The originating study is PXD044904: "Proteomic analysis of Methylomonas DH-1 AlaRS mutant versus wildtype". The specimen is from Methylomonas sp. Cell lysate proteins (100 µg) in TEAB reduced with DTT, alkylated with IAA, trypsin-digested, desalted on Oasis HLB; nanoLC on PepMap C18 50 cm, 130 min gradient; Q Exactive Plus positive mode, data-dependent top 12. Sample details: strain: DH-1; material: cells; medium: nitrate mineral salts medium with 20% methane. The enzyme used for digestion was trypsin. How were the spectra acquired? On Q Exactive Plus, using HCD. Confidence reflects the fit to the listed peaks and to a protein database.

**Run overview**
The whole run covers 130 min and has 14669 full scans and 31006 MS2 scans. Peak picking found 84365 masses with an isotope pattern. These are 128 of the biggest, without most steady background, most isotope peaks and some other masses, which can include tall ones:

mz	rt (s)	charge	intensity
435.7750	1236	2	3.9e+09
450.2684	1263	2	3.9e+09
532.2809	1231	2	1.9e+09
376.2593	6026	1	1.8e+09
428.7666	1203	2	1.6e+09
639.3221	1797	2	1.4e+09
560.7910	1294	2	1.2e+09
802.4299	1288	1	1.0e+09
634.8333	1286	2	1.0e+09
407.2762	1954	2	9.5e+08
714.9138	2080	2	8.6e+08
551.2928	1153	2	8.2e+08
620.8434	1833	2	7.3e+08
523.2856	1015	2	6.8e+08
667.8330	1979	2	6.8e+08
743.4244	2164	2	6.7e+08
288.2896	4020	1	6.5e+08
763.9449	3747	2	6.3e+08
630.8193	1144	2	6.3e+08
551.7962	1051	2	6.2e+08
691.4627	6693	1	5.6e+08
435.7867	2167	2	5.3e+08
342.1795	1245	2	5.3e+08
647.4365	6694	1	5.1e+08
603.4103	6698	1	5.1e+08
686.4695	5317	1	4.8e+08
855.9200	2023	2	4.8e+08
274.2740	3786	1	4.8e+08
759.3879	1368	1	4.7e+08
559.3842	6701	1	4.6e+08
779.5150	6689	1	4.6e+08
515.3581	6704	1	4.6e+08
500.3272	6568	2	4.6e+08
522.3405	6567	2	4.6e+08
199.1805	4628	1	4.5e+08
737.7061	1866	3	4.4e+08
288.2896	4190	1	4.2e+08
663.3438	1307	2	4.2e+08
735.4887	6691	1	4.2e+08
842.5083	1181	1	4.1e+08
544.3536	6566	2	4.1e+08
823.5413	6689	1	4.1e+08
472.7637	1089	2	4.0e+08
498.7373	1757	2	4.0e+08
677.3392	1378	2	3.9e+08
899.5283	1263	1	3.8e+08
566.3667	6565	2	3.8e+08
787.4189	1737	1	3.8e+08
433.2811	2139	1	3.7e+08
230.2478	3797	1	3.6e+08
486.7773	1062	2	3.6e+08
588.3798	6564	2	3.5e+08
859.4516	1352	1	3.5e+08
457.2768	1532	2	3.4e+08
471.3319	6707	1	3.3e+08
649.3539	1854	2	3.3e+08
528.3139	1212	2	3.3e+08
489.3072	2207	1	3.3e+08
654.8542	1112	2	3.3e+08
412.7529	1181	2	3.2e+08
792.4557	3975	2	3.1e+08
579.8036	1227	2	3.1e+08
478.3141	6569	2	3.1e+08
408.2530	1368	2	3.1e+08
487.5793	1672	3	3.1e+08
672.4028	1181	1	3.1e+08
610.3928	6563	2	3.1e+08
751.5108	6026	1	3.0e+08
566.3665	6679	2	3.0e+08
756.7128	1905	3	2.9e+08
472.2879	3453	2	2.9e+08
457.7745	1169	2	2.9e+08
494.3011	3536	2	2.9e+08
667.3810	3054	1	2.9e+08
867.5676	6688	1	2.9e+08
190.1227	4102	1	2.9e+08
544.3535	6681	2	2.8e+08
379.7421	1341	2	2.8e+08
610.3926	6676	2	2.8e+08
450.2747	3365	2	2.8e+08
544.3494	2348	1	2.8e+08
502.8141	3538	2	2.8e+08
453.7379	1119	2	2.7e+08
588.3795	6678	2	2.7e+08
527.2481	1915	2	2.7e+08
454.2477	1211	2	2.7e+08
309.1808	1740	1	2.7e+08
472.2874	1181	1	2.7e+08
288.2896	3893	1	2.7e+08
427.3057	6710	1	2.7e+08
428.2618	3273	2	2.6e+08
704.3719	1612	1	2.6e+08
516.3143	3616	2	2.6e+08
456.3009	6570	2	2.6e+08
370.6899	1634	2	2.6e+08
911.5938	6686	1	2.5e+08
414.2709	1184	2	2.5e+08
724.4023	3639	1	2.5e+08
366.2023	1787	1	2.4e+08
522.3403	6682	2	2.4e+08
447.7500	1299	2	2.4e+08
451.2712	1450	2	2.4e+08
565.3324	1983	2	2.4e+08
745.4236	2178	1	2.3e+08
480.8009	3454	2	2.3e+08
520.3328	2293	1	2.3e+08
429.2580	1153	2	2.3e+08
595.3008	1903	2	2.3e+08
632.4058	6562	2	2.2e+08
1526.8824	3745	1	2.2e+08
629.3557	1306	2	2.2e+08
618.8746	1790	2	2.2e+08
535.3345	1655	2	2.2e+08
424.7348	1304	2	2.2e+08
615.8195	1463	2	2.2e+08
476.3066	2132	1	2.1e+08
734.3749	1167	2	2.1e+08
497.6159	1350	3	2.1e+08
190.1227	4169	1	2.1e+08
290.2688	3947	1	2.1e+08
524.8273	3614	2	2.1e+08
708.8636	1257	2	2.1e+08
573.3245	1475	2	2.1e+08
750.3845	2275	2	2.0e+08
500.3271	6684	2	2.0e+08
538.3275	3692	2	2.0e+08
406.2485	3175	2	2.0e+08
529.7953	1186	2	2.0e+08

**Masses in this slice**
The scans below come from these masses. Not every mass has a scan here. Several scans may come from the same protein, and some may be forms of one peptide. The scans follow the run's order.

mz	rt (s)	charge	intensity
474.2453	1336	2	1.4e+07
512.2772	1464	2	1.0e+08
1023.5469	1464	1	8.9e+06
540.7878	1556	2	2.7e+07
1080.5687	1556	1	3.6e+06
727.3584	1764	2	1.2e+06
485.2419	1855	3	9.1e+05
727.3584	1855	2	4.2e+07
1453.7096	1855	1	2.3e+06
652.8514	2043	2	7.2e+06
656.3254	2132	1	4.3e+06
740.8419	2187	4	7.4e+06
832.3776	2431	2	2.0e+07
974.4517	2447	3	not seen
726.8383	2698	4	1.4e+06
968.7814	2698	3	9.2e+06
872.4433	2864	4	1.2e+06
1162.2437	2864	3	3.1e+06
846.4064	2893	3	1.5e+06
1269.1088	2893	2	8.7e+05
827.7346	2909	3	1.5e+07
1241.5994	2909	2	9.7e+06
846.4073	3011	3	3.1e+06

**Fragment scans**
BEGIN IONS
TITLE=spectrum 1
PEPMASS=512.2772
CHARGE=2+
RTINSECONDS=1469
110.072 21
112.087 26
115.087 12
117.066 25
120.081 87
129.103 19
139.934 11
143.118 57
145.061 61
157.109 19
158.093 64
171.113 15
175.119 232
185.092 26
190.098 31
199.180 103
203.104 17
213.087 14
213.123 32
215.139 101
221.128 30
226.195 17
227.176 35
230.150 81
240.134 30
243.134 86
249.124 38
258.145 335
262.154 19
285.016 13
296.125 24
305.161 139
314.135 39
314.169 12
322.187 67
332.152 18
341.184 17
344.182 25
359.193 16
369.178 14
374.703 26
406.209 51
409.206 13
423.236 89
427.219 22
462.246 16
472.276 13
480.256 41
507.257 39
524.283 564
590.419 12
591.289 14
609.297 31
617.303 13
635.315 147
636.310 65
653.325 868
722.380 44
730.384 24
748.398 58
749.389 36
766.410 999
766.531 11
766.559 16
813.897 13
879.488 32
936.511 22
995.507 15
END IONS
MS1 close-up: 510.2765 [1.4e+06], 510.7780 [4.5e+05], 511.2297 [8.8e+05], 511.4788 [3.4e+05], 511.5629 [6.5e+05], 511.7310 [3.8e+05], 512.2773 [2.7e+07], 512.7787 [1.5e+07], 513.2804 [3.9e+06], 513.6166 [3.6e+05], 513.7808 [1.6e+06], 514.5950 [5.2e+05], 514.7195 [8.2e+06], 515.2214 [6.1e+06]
Top candidate: SGIIETTFR [99%]
Fragment ions: [(175.12, "y1"), (322.19, "y2"), (423.24, "y3"), (524.28, "y4"), (653.33, "y5"), (766.41, "y6"), (879.49, "y7"), (936.51, "y8"), (145.06, "b2"), (258.15, "b3"), (157.11, "y1-H2O"), (158.09, "y1-NH3"), (305.16, "y2-NH3"), (406.21, "y3-NH3"), (507.26, "y4-NH3"), (635.32, "y5-H2O"), (748.40, "y6-H2O"), (749.39, "y6-NH3"), (374.70, "y6-H2O(2+)"), (240.13, "b3-H2O"), (117.07, "a2"), (230.15, "a3"), (143.12, "GI-CO internal"), (171.11, "GI internal"), (185.09, "TT-H2O internal"), (199.18, "II-CO internal"), (203.10, "TT internal"), (215.14, "IE-CO internal"), (221.13, "TF-CO internal"), (227.18, "II internal"), (243.13, "IE internal"), (249.12, "TF internal"), (344.18, "IET internal"), (112.09, "immonium R-NH3"), (120.08, "immonium F")]

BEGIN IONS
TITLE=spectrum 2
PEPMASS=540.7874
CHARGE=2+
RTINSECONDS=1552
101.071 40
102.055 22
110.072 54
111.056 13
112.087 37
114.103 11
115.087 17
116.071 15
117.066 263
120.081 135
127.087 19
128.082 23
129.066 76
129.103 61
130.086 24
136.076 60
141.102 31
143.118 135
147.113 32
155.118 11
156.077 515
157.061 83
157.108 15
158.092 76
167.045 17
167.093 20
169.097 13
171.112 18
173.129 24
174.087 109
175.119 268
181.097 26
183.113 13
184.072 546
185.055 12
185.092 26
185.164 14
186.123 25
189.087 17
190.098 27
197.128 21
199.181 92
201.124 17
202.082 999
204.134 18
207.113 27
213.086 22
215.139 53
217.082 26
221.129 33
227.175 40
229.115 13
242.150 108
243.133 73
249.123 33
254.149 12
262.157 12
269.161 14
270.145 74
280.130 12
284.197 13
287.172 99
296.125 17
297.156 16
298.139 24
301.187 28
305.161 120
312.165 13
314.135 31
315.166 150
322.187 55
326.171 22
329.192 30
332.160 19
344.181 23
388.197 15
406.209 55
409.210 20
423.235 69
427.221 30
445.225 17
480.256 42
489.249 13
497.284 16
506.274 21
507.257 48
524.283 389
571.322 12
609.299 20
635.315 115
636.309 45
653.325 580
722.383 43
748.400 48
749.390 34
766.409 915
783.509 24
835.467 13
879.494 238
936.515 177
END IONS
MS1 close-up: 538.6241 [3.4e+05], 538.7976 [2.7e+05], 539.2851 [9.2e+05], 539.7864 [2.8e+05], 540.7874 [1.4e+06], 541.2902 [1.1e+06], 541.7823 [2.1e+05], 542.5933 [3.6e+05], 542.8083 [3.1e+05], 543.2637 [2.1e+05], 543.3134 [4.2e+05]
Compared with scan 1, the neutral mass is about 57.02 Da heavier. Shared peaks include scan 1's y1, y2, y3, y4, y5, y6, y7 and y8. Moved by the same mass: that scan's b2 to 202.08, b3 to 315.17.
Top candidate: (+57.02)-SGIIETTFR [90%]
Fragment ions: [(175.12, "y1"), (322.19, "y2"), (423.24, "y3"), (524.28, "y4"), (653.33, "y5"), (766.41, "y6"), (879.49, "y7"), (936.52, "y8"), (202.08, "b2"), (315.17, "b3"), (157.11, "y1-H2O"), (158.09, "y1-NH3"), (305.16, "y2-NH3"), (406.21, "y3-NH3"), (506.27, "y4-H2O"), (507.26, "y4-NH3"), (635.32, "y5-H2O"), (748.40, "y6-H2O"), (749.39, "y6-NH3"), (184.07, "b2-H2O"), (297.16, "b3-H2O"), (117.07, "a1"), (174.09, "a2"), (287.17, "a3"), (143.12, "GI-CO internal"), (171.11, "GI internal"), (199.18, "II-CO internal"), (215.14, "IE-CO internal"), (221.13, "TF-CO internal"), (227.18, "II internal"), (243.13, "IE internal"), (249.12, "TF internal"), (284.20, "GII internal"), (326.17, "IET-H2O internal"), (344.18, "IET internal"), (102.06, "immonium E"), (112.09, "immonium R-NH3"), (120.08, "immonium F")]

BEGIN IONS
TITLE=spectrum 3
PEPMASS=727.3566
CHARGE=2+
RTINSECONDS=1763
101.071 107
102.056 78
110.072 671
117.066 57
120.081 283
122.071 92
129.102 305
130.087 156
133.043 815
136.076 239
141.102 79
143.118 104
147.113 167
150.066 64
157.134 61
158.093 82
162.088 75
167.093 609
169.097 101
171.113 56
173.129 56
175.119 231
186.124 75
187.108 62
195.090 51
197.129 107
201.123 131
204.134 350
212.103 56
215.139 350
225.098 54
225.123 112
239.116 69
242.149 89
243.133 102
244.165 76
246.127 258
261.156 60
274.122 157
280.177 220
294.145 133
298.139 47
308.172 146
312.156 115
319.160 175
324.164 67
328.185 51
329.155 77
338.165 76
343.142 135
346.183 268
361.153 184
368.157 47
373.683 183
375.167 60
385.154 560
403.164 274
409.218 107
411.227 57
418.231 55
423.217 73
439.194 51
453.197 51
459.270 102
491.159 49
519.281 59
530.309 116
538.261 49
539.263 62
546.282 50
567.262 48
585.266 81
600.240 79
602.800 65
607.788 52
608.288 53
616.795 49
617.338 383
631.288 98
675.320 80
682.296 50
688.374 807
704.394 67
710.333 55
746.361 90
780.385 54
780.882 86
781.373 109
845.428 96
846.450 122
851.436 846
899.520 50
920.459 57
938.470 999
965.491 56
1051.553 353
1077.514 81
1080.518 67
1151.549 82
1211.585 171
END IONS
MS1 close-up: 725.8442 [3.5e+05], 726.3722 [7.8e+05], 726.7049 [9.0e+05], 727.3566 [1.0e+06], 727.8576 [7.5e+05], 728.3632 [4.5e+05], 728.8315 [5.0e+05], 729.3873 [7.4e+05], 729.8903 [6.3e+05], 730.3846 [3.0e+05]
Top candidate: ELC(+57.02)LSYASAIGGGR [99%]
Fragment ions: [(175.12, "y1"), (346.18, "y4"), (459.27, "y5"), (530.31, "y6"), (617.34, "y7"), (688.37, "y8"), (851.44, "y9"), (938.47, "y10"), (1051.55, "y11"), (1211.59, "y12"), (243.13, "b2"), (403.16, "b3"), (158.09, "y1-NH3"), (329.16, "y4-NH3"), (920.46, "y10-H2O"), (225.12, "b2-H2O"), (385.15, "b3-H2O"), (585.27, "b5-H2O"), (102.06, "a1"), (215.14, "a2"), (375.17, "a3"), (143.12, "IG-CO internal"), (171.11, "IG internal"), (173.13, "LS-CO internal"), (201.12, "LS internal"), (242.15, "AIG internal"), (246.13, "LC(+57.02)-CO internal"), (274.12, "LC(+57.02) internal"), (343.14, "C(+57.02)LS-H2O internal"), (361.15, "C(+57.02)LS internal"), (133.04, "immonium C(cam)"), (136.08, "immonium Y")]

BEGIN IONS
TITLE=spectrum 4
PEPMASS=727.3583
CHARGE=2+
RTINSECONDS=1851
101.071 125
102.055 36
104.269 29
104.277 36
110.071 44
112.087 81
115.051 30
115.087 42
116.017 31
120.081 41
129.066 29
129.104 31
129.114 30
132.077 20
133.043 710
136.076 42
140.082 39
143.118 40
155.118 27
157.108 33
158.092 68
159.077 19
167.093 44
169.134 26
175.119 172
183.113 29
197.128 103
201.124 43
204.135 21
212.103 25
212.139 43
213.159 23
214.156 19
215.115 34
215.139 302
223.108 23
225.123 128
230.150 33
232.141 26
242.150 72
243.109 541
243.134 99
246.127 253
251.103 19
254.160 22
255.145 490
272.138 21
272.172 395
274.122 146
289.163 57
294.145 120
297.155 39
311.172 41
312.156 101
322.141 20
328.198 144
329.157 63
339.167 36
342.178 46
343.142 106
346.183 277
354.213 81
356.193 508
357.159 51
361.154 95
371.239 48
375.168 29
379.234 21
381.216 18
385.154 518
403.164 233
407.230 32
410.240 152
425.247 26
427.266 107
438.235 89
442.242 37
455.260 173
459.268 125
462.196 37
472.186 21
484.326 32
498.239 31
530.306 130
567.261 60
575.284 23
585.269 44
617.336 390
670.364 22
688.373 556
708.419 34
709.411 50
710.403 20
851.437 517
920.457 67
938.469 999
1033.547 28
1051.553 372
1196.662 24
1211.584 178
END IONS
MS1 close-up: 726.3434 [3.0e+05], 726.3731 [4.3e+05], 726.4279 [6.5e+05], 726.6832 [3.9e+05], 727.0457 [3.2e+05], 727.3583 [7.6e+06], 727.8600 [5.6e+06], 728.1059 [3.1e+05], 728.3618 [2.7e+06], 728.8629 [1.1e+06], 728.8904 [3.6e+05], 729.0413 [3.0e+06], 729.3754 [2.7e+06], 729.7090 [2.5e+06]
Same precursor as scan 3. The peaks in common include that scan's y5, y6, y7, y8, y9, y10, y11 and y12.
Top candidate: ELC(+57.02)LSYASAIGGGR [99%]
Fragment ions: [(175.12, "y1"), (232.14, "y2"), (289.16, "y3"), (346.18, "y4"), (459.27, "y5"), (530.31, "y6"), (617.34, "y7"), (688.37, "y8"), (851.44, "y9"), (938.47, "y10"), (1051.55, "y11"), (1211.58, "y12"), (243.13, "b2"), (403.16, "b3"), (157.11, "y1-H2O"), (158.09, "y1-NH3"), (215.12, "y2-NH3"), (272.14, "y3-NH3"), (329.16, "y4-NH3"), (442.24, "y5-NH3"), (670.36, "y8-H2O"), (920.46, "y10-H2O"), (1033.55, "y11-H2O"), (225.12, "b2-H2O"), (385.15, "b3-H2O"), (498.24, "b4-H2O"), (585.27, "b5-H2O"), (102.06, "a1"), (215.14, "a2"), (375.17, "a3"), (115.05, "GG internal"), (159.08, "AS internal"), (183.11, "LS-H2O internal"), (201.12, "LS internal"), (223.11, "SY-CO internal"), (242.15, "AIG internal"), (246.13, "LC(+57.02)-CO internal"), (251.10, "SY internal"), (274.12, "LC(+57.02) internal"), (322.14, "SYA internal"), (343.14, "C(+57.02)LS-H2O internal"), (361.15, "C(+57.02)LS internal"), (112.09, "immonium R-NH3"), (129.11, "immonium R"), (133.04, "immonium C(cam)"), (136.08, "immonium Y")]

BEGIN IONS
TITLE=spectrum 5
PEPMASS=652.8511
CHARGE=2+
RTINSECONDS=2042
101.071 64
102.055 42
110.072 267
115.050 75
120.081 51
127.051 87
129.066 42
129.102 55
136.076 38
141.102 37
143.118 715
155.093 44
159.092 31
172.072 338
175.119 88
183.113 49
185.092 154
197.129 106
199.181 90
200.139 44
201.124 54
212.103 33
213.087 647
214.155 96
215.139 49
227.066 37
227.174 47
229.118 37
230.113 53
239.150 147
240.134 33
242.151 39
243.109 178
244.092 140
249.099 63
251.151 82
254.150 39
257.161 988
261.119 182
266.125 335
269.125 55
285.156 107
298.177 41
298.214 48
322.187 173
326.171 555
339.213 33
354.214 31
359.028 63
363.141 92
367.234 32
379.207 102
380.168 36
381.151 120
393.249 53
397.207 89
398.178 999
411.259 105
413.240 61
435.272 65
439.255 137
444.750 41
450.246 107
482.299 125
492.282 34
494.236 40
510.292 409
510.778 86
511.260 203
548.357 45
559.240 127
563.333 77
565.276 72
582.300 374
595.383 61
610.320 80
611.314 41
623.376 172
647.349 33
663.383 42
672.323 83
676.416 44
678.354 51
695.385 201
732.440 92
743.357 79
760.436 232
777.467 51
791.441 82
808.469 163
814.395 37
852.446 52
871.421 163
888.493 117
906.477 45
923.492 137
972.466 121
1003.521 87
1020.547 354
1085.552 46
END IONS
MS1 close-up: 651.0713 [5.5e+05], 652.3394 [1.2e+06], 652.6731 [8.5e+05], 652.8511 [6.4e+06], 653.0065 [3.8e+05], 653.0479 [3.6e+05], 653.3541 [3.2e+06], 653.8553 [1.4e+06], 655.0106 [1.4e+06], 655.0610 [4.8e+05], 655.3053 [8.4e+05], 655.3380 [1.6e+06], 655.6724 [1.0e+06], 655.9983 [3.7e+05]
Top candidate: GGGIPDLIAIHQN [99%]
Fragment ions: [(261.12, "y2"), (398.18, "y3"), (511.26, "y4"), (582.30, "y5"), (695.39, "y6"), (808.47, "y7"), (923.49, "y8"), (1020.55, "y9"), (510.78, "y9(2+)"), (115.05, "b2"), (172.07, "b3"), (285.16, "b4"), (610.32, "b7"), (243.11, "y2-H2O"), (244.09, "y2-NH3"), (380.17, "y3-H2O"), (381.15, "y3-NH3"), (494.24, "y4-NH3"), (565.28, "y5-NH3"), (678.35, "y6-NH3"), (791.44, "y7-NH3"), (906.48, "y8-NH3"), (1003.52, "y9-NH3"), (257.16, "a4"), (298.21, "LIA internal"), (322.19, "AIH internal"), (326.17, "IPD internal"), (379.21, "IHQ internal"), (413.24, "DLIA internal"), (435.27, "IAIH internal"), (439.26, "IPDL internal"), (450.25, "AIHQ internal"), (510.29, "PDLIA internal"), (623.38, "PDLIAI internal"), (101.07, "immonium Q"), (110.07, "immonium H")]

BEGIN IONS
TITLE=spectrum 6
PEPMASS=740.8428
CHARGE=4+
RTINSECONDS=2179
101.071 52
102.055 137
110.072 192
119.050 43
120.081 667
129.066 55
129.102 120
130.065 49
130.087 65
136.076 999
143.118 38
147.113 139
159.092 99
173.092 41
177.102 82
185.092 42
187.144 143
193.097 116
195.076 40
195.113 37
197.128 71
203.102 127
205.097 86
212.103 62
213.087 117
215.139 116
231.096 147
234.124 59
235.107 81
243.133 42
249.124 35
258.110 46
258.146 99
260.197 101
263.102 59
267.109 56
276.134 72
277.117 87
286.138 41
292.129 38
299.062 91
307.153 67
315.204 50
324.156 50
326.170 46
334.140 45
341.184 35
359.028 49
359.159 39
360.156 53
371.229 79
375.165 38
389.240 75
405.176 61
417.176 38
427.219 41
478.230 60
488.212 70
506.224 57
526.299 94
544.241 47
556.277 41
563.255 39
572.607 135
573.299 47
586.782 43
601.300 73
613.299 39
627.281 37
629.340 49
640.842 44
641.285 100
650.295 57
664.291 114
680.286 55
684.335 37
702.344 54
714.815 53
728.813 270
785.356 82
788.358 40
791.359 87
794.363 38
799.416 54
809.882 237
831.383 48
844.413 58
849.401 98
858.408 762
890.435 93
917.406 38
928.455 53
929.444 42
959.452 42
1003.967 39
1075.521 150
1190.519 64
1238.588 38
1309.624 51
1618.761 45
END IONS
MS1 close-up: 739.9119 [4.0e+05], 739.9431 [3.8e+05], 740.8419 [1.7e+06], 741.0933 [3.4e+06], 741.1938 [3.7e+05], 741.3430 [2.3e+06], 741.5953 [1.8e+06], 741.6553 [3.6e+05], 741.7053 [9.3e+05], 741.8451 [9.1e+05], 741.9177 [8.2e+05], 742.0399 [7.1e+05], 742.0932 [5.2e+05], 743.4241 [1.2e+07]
Top candidate: unassigned

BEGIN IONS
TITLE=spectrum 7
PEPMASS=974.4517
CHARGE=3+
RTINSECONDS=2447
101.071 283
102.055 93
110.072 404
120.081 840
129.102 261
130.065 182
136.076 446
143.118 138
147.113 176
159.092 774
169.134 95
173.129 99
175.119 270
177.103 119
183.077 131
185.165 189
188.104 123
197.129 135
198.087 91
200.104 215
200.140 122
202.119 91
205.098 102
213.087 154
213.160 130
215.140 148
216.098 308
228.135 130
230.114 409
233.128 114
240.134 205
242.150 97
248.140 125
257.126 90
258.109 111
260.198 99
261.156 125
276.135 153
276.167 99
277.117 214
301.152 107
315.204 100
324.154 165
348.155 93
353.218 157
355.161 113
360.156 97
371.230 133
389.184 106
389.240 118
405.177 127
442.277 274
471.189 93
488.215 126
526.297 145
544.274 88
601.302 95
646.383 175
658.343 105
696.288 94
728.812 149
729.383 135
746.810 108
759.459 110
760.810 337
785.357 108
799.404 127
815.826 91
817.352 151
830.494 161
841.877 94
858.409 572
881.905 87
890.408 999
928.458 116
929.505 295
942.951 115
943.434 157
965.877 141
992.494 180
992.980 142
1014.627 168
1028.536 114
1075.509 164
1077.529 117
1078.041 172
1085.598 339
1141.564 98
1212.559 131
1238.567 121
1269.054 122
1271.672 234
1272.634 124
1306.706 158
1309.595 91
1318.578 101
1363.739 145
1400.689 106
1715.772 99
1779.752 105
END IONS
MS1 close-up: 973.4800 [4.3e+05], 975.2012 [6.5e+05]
Top candidate: AGFETLTEAGYPPEM(+15.99)AYFEC(+57.02)LHELK via the M+2 peak [98%]
Fragment ions: [(147.11, "y1"), (260.20, "y2"), (389.24, "y3"), (526.30, "y4"), (799.40, "y6"), (928.46, "y7"), (1075.51, "y8"), (1238.57, "y9"), (841.88, "y13(2+)"), (890.41, "y14(2+)"), (276.14, "b3"), (405.18, "b4"), (129.10, "y1-H2O"), (371.23, "y3-H2O"), (858.41, "y14-CH4SO(2+)"), (881.91, "y14-NH3(2+)"), (488.22, "b5-H2O"), (601.30, "b6-H2O"), (101.07, "a2"), (248.14, "a3"), (258.11, "EAG internal"), (324.15, "PPE internal"), (389.18, "AGYP internal"), (471.19, "PPEM(+15.99) internal"), (102.06, "immonium E"), (110.07, "immonium H"), (120.08, "immonium F"), (136.08, "immonium Y")]

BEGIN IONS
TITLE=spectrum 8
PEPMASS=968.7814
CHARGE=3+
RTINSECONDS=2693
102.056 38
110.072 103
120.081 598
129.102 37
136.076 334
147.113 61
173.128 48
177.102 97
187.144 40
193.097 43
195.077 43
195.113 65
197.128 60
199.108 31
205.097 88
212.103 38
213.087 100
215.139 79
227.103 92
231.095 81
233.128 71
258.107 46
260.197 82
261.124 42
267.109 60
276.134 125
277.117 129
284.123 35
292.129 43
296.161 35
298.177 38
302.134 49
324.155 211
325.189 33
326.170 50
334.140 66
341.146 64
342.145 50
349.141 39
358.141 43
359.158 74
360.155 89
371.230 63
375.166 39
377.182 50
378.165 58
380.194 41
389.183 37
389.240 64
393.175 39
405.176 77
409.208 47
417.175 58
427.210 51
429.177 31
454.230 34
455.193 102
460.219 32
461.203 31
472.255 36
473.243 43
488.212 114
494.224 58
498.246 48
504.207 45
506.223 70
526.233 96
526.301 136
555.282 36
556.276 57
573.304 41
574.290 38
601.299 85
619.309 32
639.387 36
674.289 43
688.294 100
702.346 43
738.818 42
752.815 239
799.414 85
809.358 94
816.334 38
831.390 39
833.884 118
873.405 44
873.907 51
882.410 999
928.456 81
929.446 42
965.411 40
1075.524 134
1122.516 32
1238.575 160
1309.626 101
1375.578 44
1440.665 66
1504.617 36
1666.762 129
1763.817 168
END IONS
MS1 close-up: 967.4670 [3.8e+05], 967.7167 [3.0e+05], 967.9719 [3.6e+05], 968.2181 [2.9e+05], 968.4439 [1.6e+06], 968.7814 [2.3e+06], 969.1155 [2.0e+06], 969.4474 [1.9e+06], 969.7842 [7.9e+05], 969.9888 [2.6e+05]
Top candidate: AGFETLTEAGYPPEMAYFEC(+57.02)LHELK via the M+1 peak [99%]
Fragment ions: [(147.11, "y1"), (260.20, "y2"), (389.24, "y3"), (526.30, "y4"), (639.39, "y5"), (799.41, "y6"), (928.46, "y7"), (1075.52, "y8"), (1309.63, "y10"), (1440.67, "y11"), (1666.76, "y13"), (833.88, "y13(2+)"), (1763.82, "y14"), (882.41, "y14(2+)"), (276.13, "b3"), (405.18, "b4"), (506.22, "b5"), (619.31, "b6"), (129.10, "y1-H2O"), (371.23, "y3-H2O"), (873.41, "y14-H2O(2+)"), (488.21, "b5-H2O"), (601.30, "b6-H2O"), (702.35, "b7-H2O"), (831.39, "b8-H2O"), (1122.52, "b11-H2O"), (377.18, "a4"), (177.10, "GF-CO internal"), (187.14, "TL-CO internal"), (195.11, "PP internal"), (197.13, "TL-H2O internal"), (199.11, "PE-CO internal"), (205.10, "GF internal"), (215.14, "TL internal"), (227.10, "PE internal"), (233.13, "YP-CO internal"), (258.11, "EAG internal"), (261.12, "YP internal"), (267.11, "HE internal"), (277.12, "FE internal"), (284.12, "TEA-H2O internal"), (292.13, "AGY internal"), (302.13, "TEA internal"), (324.16, "PPE internal"), (334.14, "GFE internal"), (358.14, "PEM internal"), (359.16, "TEAG internal"), (360.16, "FET-H2O internal"), (378.17, "FET internal"), (380.19, "LHE internal"), (389.18, "AGYP internal"), (429.18, "PEMA internal"), (455.19, "PPEM internal"), (526.23, "PPEMA internal"), (102.06, "immonium E"), (110.07, "immonium H"), (120.08, "immonium F"), (136.08, "immonium Y"), (873.91, "y14-H2O(2+)+i")]

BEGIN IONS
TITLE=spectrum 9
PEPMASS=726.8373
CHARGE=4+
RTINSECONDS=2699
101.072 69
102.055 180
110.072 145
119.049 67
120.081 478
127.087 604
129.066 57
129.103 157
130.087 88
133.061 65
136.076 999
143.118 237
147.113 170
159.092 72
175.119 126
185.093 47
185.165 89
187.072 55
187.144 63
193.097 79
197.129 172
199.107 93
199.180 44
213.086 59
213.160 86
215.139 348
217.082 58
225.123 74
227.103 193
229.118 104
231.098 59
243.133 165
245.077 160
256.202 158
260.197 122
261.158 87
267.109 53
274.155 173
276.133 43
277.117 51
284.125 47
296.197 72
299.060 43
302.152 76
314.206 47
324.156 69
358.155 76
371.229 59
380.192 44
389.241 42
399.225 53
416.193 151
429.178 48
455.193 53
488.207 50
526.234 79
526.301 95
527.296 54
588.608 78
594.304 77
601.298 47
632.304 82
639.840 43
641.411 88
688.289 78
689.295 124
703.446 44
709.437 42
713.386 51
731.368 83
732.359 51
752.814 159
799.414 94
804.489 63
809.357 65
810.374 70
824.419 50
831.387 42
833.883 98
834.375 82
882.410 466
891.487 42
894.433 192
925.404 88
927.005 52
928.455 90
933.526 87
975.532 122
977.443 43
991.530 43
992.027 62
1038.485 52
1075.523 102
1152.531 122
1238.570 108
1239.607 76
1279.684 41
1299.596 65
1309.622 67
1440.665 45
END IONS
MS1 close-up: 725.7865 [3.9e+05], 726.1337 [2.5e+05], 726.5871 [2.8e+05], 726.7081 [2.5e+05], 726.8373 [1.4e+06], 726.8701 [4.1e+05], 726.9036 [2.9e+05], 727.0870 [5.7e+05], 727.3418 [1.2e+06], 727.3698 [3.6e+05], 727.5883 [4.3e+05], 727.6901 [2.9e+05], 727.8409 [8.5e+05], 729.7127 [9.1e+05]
Top candidate: AGFETLTEAGYPPEMAYFEC(+57.02)LHELK via the M+1 peak [99%]
Fragment ions: [(147.11, "y1"), (260.20, "y2"), (389.24, "y3"), (526.30, "y4"), (799.41, "y6"), (928.46, "y7"), (1075.52, "y8"), (1309.62, "y10"), (1440.67, "y11"), (833.88, "y13(2+)"), (882.41, "y14(2+)"), (588.61, "y14(3+)"), (129.07, "b2"), (276.13, "b3"), (129.10, "y1-H2O"), (130.09, "y1-NH3"), (371.23, "y3-H2O"), (488.21, "b5-H2O"), (601.30, "b6-H2O"), (831.39, "b8-H2O"), (101.07, "a2"), (324.16, "PPE internal"), (380.19, "LHE internal"), (429.18, "PEMA internal"), (455.19, "PPEM internal"), (526.23, "PPEMA internal"), (689.30, "PPEMAY internal"), (102.06, "immonium E"), (110.07, "immonium H"), (120.08, "immonium F"), (136.08, "immonium Y")]

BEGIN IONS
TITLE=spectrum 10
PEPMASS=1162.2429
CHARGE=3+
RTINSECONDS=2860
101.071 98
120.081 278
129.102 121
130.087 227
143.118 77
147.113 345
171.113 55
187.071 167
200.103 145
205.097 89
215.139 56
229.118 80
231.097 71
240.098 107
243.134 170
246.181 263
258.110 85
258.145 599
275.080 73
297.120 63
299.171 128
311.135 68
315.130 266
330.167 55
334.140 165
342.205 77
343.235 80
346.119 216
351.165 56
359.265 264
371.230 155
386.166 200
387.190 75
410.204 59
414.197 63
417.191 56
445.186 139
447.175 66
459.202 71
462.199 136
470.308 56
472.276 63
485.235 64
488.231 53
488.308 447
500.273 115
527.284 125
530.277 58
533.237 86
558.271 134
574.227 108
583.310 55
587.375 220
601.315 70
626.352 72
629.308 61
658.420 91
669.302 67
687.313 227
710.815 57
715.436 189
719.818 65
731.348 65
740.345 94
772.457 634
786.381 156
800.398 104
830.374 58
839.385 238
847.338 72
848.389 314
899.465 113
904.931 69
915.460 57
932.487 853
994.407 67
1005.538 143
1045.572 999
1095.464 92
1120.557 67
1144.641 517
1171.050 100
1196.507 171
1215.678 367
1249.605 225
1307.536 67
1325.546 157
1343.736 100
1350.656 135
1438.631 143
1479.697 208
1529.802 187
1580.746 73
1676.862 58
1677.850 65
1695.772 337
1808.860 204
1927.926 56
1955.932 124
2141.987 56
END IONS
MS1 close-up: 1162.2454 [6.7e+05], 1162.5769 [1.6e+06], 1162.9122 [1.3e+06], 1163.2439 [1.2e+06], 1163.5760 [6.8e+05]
Top candidate: SGIIETTFRDETETDLFGEQAVLC(+57.02)GGAVELVK [99%]
Fragment ions: [(147.11, "y1"), (246.18, "y2"), (359.27, "y3"), (488.31, "y4"), (587.38, "y5"), (658.42, "y6"), (715.44, "y7"), (772.46, "y8"), (932.49, "y9"), (1045.57, "y10"), (1144.64, "y11"), (1215.68, "y12"), (1343.74, "y13"), (1529.80, "y15"), (1676.86, "y16"), (258.15, "b3"), (371.23, "b4"), (500.27, "b5"), (601.32, "b6"), (1005.54, "b9"), (1120.56, "b10"), (1249.61, "b11"), (1350.66, "b12"), (1479.70, "b13"), (740.35, "b13(2+)"), (1580.75, "b14"), (1695.77, "b15"), (848.39, "b15(2+)"), (1808.86, "b16"), (904.93, "b16(2+)"), (1955.93, "b17"), (2141.99, "b19"), (1171.05, "b21(2+)"), (129.10, "y1-H2O"), (130.09, "y1-NH3"), (915.46, "y9-NH3"), (583.31, "b6-H2O"), (731.35, "b13-H2O(2+)"), (839.39, "b15-H2O(2+)"), (343.24, "a4"), (472.28, "a5"), (1927.93, "a17"), (143.12, "GI-CO internal"), (171.11, "GI internal"), (187.07, "GE internal"), (200.10, "QA internal"), (205.10, "FG internal"), (215.14, "IE-CO internal"), (229.12, "DL internal"), (231.10, "ET internal"), (240.10, "EQ-H2O internal"), (243.13, "IE internal"), (258.11, "EQ internal"), (275.08, "C(+57.02)GG internal"), (297.12, "GEQ-H2O internal"), (299.17, "QAV internal"), (315.13, "GEQ internal"), (330.17, "TDL internal"), (334.14, "FGE internal"), (342.21, "VEL internal"), (346.12, "C(+57.02)GGA internal"), (386.17, "GEQA internal"), (447.18, "TETD internal"), (462.20, "FGEQ internal"), (101.07, "immonium Q"), (120.08, "immonium F")]

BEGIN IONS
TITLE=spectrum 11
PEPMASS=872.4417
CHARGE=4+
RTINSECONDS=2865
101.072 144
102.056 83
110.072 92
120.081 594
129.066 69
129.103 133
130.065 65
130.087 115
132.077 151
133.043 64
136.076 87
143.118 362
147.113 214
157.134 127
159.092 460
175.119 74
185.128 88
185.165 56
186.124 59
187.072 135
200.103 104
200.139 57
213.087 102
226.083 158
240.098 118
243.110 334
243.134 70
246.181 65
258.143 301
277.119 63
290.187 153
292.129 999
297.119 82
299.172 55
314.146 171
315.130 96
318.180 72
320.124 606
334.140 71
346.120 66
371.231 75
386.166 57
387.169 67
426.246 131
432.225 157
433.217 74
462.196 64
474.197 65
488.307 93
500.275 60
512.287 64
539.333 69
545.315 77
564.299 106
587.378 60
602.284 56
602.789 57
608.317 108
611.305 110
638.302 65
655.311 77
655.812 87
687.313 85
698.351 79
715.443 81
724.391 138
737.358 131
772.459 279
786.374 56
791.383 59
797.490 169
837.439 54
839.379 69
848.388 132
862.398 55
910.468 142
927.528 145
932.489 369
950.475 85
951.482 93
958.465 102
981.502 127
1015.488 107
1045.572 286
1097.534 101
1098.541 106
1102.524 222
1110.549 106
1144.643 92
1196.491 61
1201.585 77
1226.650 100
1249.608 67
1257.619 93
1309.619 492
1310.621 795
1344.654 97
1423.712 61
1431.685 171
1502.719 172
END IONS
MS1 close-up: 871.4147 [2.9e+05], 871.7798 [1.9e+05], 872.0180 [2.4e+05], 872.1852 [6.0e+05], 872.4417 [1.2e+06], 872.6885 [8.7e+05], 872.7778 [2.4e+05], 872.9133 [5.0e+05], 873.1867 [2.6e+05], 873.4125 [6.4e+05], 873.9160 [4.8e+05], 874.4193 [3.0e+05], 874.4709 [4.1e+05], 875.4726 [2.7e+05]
Top candidate: SGIIETTFRDETETDLFGEQAVLC(+57.02)GGAVELVK via the M+2 peak [90%]
Fragment ions: [(147.11, "y1"), (246.18, "y2"), (488.31, "y4"), (587.38, "y5"), (715.44, "y7"), (772.46, "y8"), (932.49, "y9"), (1045.57, "y10"), (1144.64, "y11"), (258.14, "b3"), (371.23, "b4"), (500.28, "b5"), (1249.61, "b11"), (848.39, "b15(2+)"), (129.10, "y1-H2O"), (130.09, "y1-NH3"), (839.38, "b15-H2O(2+)"), (297.12, "GEQ-H2O internal"), (299.17, "QAV internal"), (315.13, "GEQ internal"), (318.18, "LFG internal"), (334.14, "FGE internal"), (346.12, "C(+57.02)GGA internal"), (386.17, "GEQA internal"), (462.20, "FGEQ internal"), (101.07, "immonium Q"), (102.06, "immonium E"), (120.08, "immonium F"), (133.04, "immonium C(cam)")]

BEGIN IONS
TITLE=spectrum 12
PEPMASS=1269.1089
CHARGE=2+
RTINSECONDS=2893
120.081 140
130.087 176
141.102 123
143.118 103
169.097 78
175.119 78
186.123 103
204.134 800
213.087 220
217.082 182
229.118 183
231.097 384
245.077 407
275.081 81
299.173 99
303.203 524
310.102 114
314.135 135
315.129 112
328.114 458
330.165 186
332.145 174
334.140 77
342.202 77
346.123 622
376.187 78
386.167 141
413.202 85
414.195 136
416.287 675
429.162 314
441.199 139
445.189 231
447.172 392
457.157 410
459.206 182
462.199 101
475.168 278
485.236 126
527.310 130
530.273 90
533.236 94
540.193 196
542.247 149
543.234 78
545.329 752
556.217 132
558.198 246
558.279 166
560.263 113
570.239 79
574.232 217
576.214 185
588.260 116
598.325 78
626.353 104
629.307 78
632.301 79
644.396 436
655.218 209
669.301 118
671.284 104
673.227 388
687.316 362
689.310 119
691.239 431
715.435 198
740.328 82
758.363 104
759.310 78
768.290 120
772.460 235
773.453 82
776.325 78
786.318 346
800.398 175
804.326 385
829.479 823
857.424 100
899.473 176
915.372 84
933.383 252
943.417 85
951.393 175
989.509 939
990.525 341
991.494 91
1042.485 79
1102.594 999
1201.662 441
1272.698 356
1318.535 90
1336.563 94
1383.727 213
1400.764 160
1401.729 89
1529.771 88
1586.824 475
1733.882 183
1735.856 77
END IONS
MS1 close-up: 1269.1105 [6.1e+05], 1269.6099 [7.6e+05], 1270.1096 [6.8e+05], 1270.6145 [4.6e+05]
Top candidate: no confident match

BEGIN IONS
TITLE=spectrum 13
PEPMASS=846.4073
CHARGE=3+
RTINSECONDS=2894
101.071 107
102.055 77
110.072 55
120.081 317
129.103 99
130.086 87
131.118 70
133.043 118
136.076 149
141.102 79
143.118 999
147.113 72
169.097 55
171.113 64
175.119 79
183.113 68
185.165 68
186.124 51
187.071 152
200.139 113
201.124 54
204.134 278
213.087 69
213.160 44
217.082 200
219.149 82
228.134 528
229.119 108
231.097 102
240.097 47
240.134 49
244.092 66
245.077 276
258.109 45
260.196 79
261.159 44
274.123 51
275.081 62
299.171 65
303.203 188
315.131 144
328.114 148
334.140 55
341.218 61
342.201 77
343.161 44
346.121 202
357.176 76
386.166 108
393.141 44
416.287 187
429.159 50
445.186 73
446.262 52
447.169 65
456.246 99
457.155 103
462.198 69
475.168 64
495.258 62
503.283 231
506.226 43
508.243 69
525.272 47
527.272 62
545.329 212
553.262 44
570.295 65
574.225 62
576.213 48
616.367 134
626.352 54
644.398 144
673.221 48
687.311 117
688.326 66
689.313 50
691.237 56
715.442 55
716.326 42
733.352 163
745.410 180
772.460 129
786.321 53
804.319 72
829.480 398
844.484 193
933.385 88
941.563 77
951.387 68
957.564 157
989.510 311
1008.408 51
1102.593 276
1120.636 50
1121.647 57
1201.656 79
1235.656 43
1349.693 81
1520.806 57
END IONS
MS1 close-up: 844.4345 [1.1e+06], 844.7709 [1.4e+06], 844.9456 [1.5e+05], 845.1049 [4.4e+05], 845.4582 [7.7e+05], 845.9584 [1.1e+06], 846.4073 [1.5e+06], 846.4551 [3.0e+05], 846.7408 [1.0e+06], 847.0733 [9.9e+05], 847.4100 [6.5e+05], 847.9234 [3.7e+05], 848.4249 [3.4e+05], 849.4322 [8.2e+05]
Top candidate: unknown

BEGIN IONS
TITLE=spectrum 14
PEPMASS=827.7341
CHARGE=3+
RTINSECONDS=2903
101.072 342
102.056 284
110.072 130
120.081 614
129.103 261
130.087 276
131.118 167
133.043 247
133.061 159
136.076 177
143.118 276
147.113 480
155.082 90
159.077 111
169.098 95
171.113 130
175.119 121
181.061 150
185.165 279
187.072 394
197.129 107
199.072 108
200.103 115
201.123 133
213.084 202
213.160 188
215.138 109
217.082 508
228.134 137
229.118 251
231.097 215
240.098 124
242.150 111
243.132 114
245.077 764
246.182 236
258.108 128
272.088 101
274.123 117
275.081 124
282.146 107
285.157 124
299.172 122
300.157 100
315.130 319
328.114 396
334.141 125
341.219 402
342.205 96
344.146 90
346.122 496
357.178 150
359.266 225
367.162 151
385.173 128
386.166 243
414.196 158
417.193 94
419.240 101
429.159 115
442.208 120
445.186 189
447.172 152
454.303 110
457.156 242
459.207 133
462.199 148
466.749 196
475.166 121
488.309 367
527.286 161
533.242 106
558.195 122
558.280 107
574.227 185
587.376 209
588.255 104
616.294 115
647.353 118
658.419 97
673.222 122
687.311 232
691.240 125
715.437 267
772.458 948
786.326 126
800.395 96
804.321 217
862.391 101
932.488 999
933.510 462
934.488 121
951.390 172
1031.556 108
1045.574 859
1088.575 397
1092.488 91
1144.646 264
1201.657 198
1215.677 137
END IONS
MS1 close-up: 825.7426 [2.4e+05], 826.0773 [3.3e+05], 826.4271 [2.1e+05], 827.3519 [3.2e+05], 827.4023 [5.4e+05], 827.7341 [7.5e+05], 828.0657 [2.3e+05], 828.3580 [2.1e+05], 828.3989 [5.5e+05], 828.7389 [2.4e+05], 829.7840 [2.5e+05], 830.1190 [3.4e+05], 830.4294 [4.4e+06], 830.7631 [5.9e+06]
Top candidate: DETETDLFGEQAVLC(+57.02)GGAVELVK via the M+1 peak [99%]
Fragment ions: [(147.11, "y1"), (246.18, "y2"), (359.27, "y3"), (488.31, "y4"), (587.38, "y5"), (658.42, "y6"), (715.44, "y7"), (772.46, "y8"), (932.49, "y9"), (466.75, "y9(2+)"), (1045.57, "y10"), (1144.65, "y11"), (1215.68, "y12"), (245.08, "b2"), (346.12, "b3"), (475.17, "b4"), (691.24, "b6"), (804.32, "b7"), (951.39, "b8"), (129.10, "y1-H2O"), (130.09, "y1-NH3"), (328.11, "b3-H2O"), (457.16, "b4-H2O"), (673.22, "b6-H2O"), (786.33, "b7-H2O"), (217.08, "a2"), (447.17, "a4"), (143.12, "AV-CO internal"), (159.08, "GE-CO internal"), (171.11, "AV internal"), (185.17, "VL-CO internal"), (187.07, "GE internal"), (200.10, "QA internal"), (201.12, "DL-CO internal"), (213.16, "VL internal"), (215.14, "EL-CO internal"), (228.13, "GAV internal"), (229.12, "DL internal"), (231.10, "ET internal"), (240.10, "EQ-H2O internal"), (243.13, "EL internal"), (258.11, "EQ internal"), (274.12, "LC(+57.02) internal"), (275.08, "C(+57.02)GG internal"), (282.15, "AVE-H2O internal"), (285.16, "GGAV internal"), (299.17, "QAV internal"), (300.16, "AVE internal"), (315.13, "GEQ internal"), (334.14, "FGE internal"), (342.21, "VEL internal"), (357.18, "GAVE internal"), (386.17, "GEQA internal"), (459.21, "ETDL internal"), (462.20, "FGEQ internal"), (101.07, "immonium Q"), (102.06, "immonium E"), (120.08, "immonium F"), (133.04, "immonium C(cam)")]

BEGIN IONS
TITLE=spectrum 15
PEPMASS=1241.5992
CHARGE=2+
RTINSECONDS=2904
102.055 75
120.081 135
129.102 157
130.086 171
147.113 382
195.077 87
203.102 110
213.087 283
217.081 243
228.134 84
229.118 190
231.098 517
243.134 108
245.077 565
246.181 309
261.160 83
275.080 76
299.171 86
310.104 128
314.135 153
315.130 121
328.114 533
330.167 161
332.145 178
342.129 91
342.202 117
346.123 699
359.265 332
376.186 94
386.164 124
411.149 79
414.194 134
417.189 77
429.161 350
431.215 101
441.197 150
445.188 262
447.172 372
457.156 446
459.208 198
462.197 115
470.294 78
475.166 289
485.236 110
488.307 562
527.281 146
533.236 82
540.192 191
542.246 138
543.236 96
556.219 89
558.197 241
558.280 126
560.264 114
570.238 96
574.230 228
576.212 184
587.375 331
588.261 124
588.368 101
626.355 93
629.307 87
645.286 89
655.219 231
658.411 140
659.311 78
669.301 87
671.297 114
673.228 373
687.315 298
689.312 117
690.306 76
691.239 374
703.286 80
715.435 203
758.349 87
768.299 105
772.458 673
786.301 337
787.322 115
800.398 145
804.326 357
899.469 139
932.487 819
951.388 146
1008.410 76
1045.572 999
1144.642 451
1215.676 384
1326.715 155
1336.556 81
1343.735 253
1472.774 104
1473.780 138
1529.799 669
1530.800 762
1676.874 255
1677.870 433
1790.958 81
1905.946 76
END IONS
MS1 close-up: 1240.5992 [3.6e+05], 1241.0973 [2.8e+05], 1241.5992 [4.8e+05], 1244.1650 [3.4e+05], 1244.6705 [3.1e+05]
Top candidate: DETETDLFGEQAVLC(+57.02)GGAVELVK via the M+2 peak [99%]
Fragment ions: [(147.11, "y1"), (246.18, "y2"), (359.27, "y3"), (488.31, "y4"), (587.38, "y5"), (658.41, "y6"), (715.44, "y7"), (772.46, "y8"), (932.49, "y9"), (1045.57, "y10"), (1144.64, "y11"), (1215.68, "y12"), (1343.74, "y13"), (1472.77, "y14"), (1529.80, "y15"), (1676.87, "y16"), (245.08, "b2"), (346.12, "b3"), (475.17, "b4"), (576.21, "b5"), (691.24, "b6"), (804.33, "b7"), (951.39, "b8"), (1008.41, "b9"), (1336.56, "b12"), (129.10, "y1-H2O"), (130.09, "y1-NH3"), (470.29, "y4-H2O"), (1326.72, "y13-NH3"), (328.11, "b3-H2O"), (457.16, "b4-H2O"), (673.23, "b6-H2O"), (217.08, "a2"), (447.17, "a4"), (203.10, "ET-CO internal"), (213.09, "ET-H2O internal"), (228.13, "GAV internal"), (229.12, "DL internal"), (231.10, "ET internal"), (243.13, "EL internal"), (261.16, "LF internal"), (275.08, "C(+57.02)GG internal"), (299.17, "QAV internal"), (314.14, "TET-H2O internal"), (315.13, "GEQ internal"), (330.17, "TDL internal"), (332.15, "TET internal"), (342.20, "VEL internal"), (376.19, "DLF internal"), (386.16, "GEQA internal"), (459.21, "ETDL internal"), (462.20, "FGEQ internal"), (102.06, "immonium E"), (120.08, "immonium F"), (1473.78, "y14+i"), (1530.80, "y15+i"), (1677.87, "y16+i")]

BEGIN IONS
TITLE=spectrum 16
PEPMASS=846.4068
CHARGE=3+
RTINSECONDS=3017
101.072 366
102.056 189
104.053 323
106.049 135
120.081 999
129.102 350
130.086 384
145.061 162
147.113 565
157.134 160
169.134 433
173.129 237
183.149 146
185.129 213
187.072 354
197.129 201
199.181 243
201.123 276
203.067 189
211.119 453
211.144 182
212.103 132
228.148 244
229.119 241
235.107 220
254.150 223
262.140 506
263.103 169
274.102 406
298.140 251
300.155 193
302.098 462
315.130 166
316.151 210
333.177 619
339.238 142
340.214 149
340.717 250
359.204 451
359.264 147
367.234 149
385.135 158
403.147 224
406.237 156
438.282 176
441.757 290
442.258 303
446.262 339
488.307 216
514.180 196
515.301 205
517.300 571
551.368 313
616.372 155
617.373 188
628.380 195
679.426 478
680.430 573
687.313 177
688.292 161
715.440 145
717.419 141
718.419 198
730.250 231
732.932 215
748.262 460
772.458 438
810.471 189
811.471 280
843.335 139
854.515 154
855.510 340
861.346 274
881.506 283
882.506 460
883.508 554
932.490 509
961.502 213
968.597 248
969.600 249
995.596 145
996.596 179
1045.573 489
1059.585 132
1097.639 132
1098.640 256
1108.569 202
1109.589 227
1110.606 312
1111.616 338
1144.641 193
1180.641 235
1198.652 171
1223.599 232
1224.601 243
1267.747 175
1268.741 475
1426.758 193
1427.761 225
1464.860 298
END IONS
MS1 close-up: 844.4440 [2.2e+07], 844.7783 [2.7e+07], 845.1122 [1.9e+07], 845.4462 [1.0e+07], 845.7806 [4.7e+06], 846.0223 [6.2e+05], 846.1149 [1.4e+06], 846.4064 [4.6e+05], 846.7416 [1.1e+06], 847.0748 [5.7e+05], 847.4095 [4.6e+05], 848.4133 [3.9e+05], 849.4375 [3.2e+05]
Compared with scan 10, this peptide measures about 947.51 Da lighter. The peaks in common include scan 10's y1, y3, y4, y7, y8, y9, y10 and y11. Shifted by that mass: scan 10's b11 to 302.10 (b2 here), b12 to 403.15 (b3 here), b15 to 748.26 (b6 here), b16 to 861.35 (b7 here).
Top candidate: (+57.02)-DETETDLFGEQAVLC(+57.02)GGAVELVK [65%]
Fragment ions: [(147.11, "y1"), (359.26, "y3"), (488.31, "y4"), (715.44, "y7"), (772.46, "y8"), (932.49, "y9"), (1045.57, "y10"), (1144.64, "y11"), (302.10, "b2"), (403.15, "b3"), (748.26, "b6"), (861.35, "b7"), (129.10, "y1-H2O"), (130.09, "y1-NH3"), (1198.65, "y12-NH3"), (385.14, "b3-H2O"), (514.18, "b4-H2O"), (730.25, "b6-H2O"), (843.34, "b7-H2O"), (145.06, "a1"), (274.10, "a2"), (300.16, "AVE internal"), (315.13, "GEQ internal"), (101.07, "immonium Q"), (102.06, "immonium E"), (120.08, "immonium F")]

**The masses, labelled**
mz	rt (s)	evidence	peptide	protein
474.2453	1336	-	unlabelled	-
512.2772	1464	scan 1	SGIIETTFR	ilvC
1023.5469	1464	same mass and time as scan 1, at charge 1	SGIIETTFR	ilvC
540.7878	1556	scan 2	(+57.02)-SGIIETTFR	ilvC
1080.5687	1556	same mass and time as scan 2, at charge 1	(+57.02)-SGIIETTFR	ilvC
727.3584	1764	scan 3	ELC(+57.02)LSYASAIGGGR	ilvC
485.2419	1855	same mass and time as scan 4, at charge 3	ELC(+57.02)LSYASAIGGGR	ilvC
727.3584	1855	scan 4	ELC(+57.02)LSYASAIGGGR	ilvC
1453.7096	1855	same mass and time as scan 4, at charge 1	ELC(+57.02)LSYASAIGGGR	ilvC
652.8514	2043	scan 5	GGGIPDLIAIHQN	ilvC
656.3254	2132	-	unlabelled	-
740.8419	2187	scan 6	unlabelled	-
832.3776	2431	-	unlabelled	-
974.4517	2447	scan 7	AGFETLTEAGYPPEM(+15.99)AYFEC(+57.02)LHELK via the M+2 peak	ilvC
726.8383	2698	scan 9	AGFETLTEAGYPPEMAYFEC(+57.02)LHELK via the M+1 peak	ilvC
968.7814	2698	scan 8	AGFETLTEAGYPPEMAYFEC(+57.02)LHELK via the M+1 peak	ilvC
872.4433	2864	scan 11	SGIIETTFRDETETDLFGEQAVLC(+57.02)GGAVELVK via the M+2 peak	ilvC
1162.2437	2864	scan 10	SGIIETTFRDETETDLFGEQAVLC(+57.02)GGAVELVK	ilvC
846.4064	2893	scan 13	unlabelled	-
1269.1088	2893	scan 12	unlabelled	-
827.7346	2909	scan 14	DETETDLFGEQAVLC(+57.02)GGAVELVK via the M+1 peak	ilvC
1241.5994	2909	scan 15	DETETDLFGEQAVLC(+57.02)GGAVELVK via the M+2 peak	ilvC
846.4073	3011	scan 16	(+57.02)-DETETDLFGEQAVLC(+57.02)GGAVELVK (uncertain)	ilvC, if the peptide is right

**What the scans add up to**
- Scans 1, 2, 3, 4, 5, 7, 8, 9, 10, 11, 14 and 15: 6 peptides of Ketol-acid reductoisomerase (NADP(+)) (ilvC, A0A291IM97, Methylomonas koyamae). These scans cover residues 143-155 and 162-232 of its 338 residues. Scan 16 may belong here too.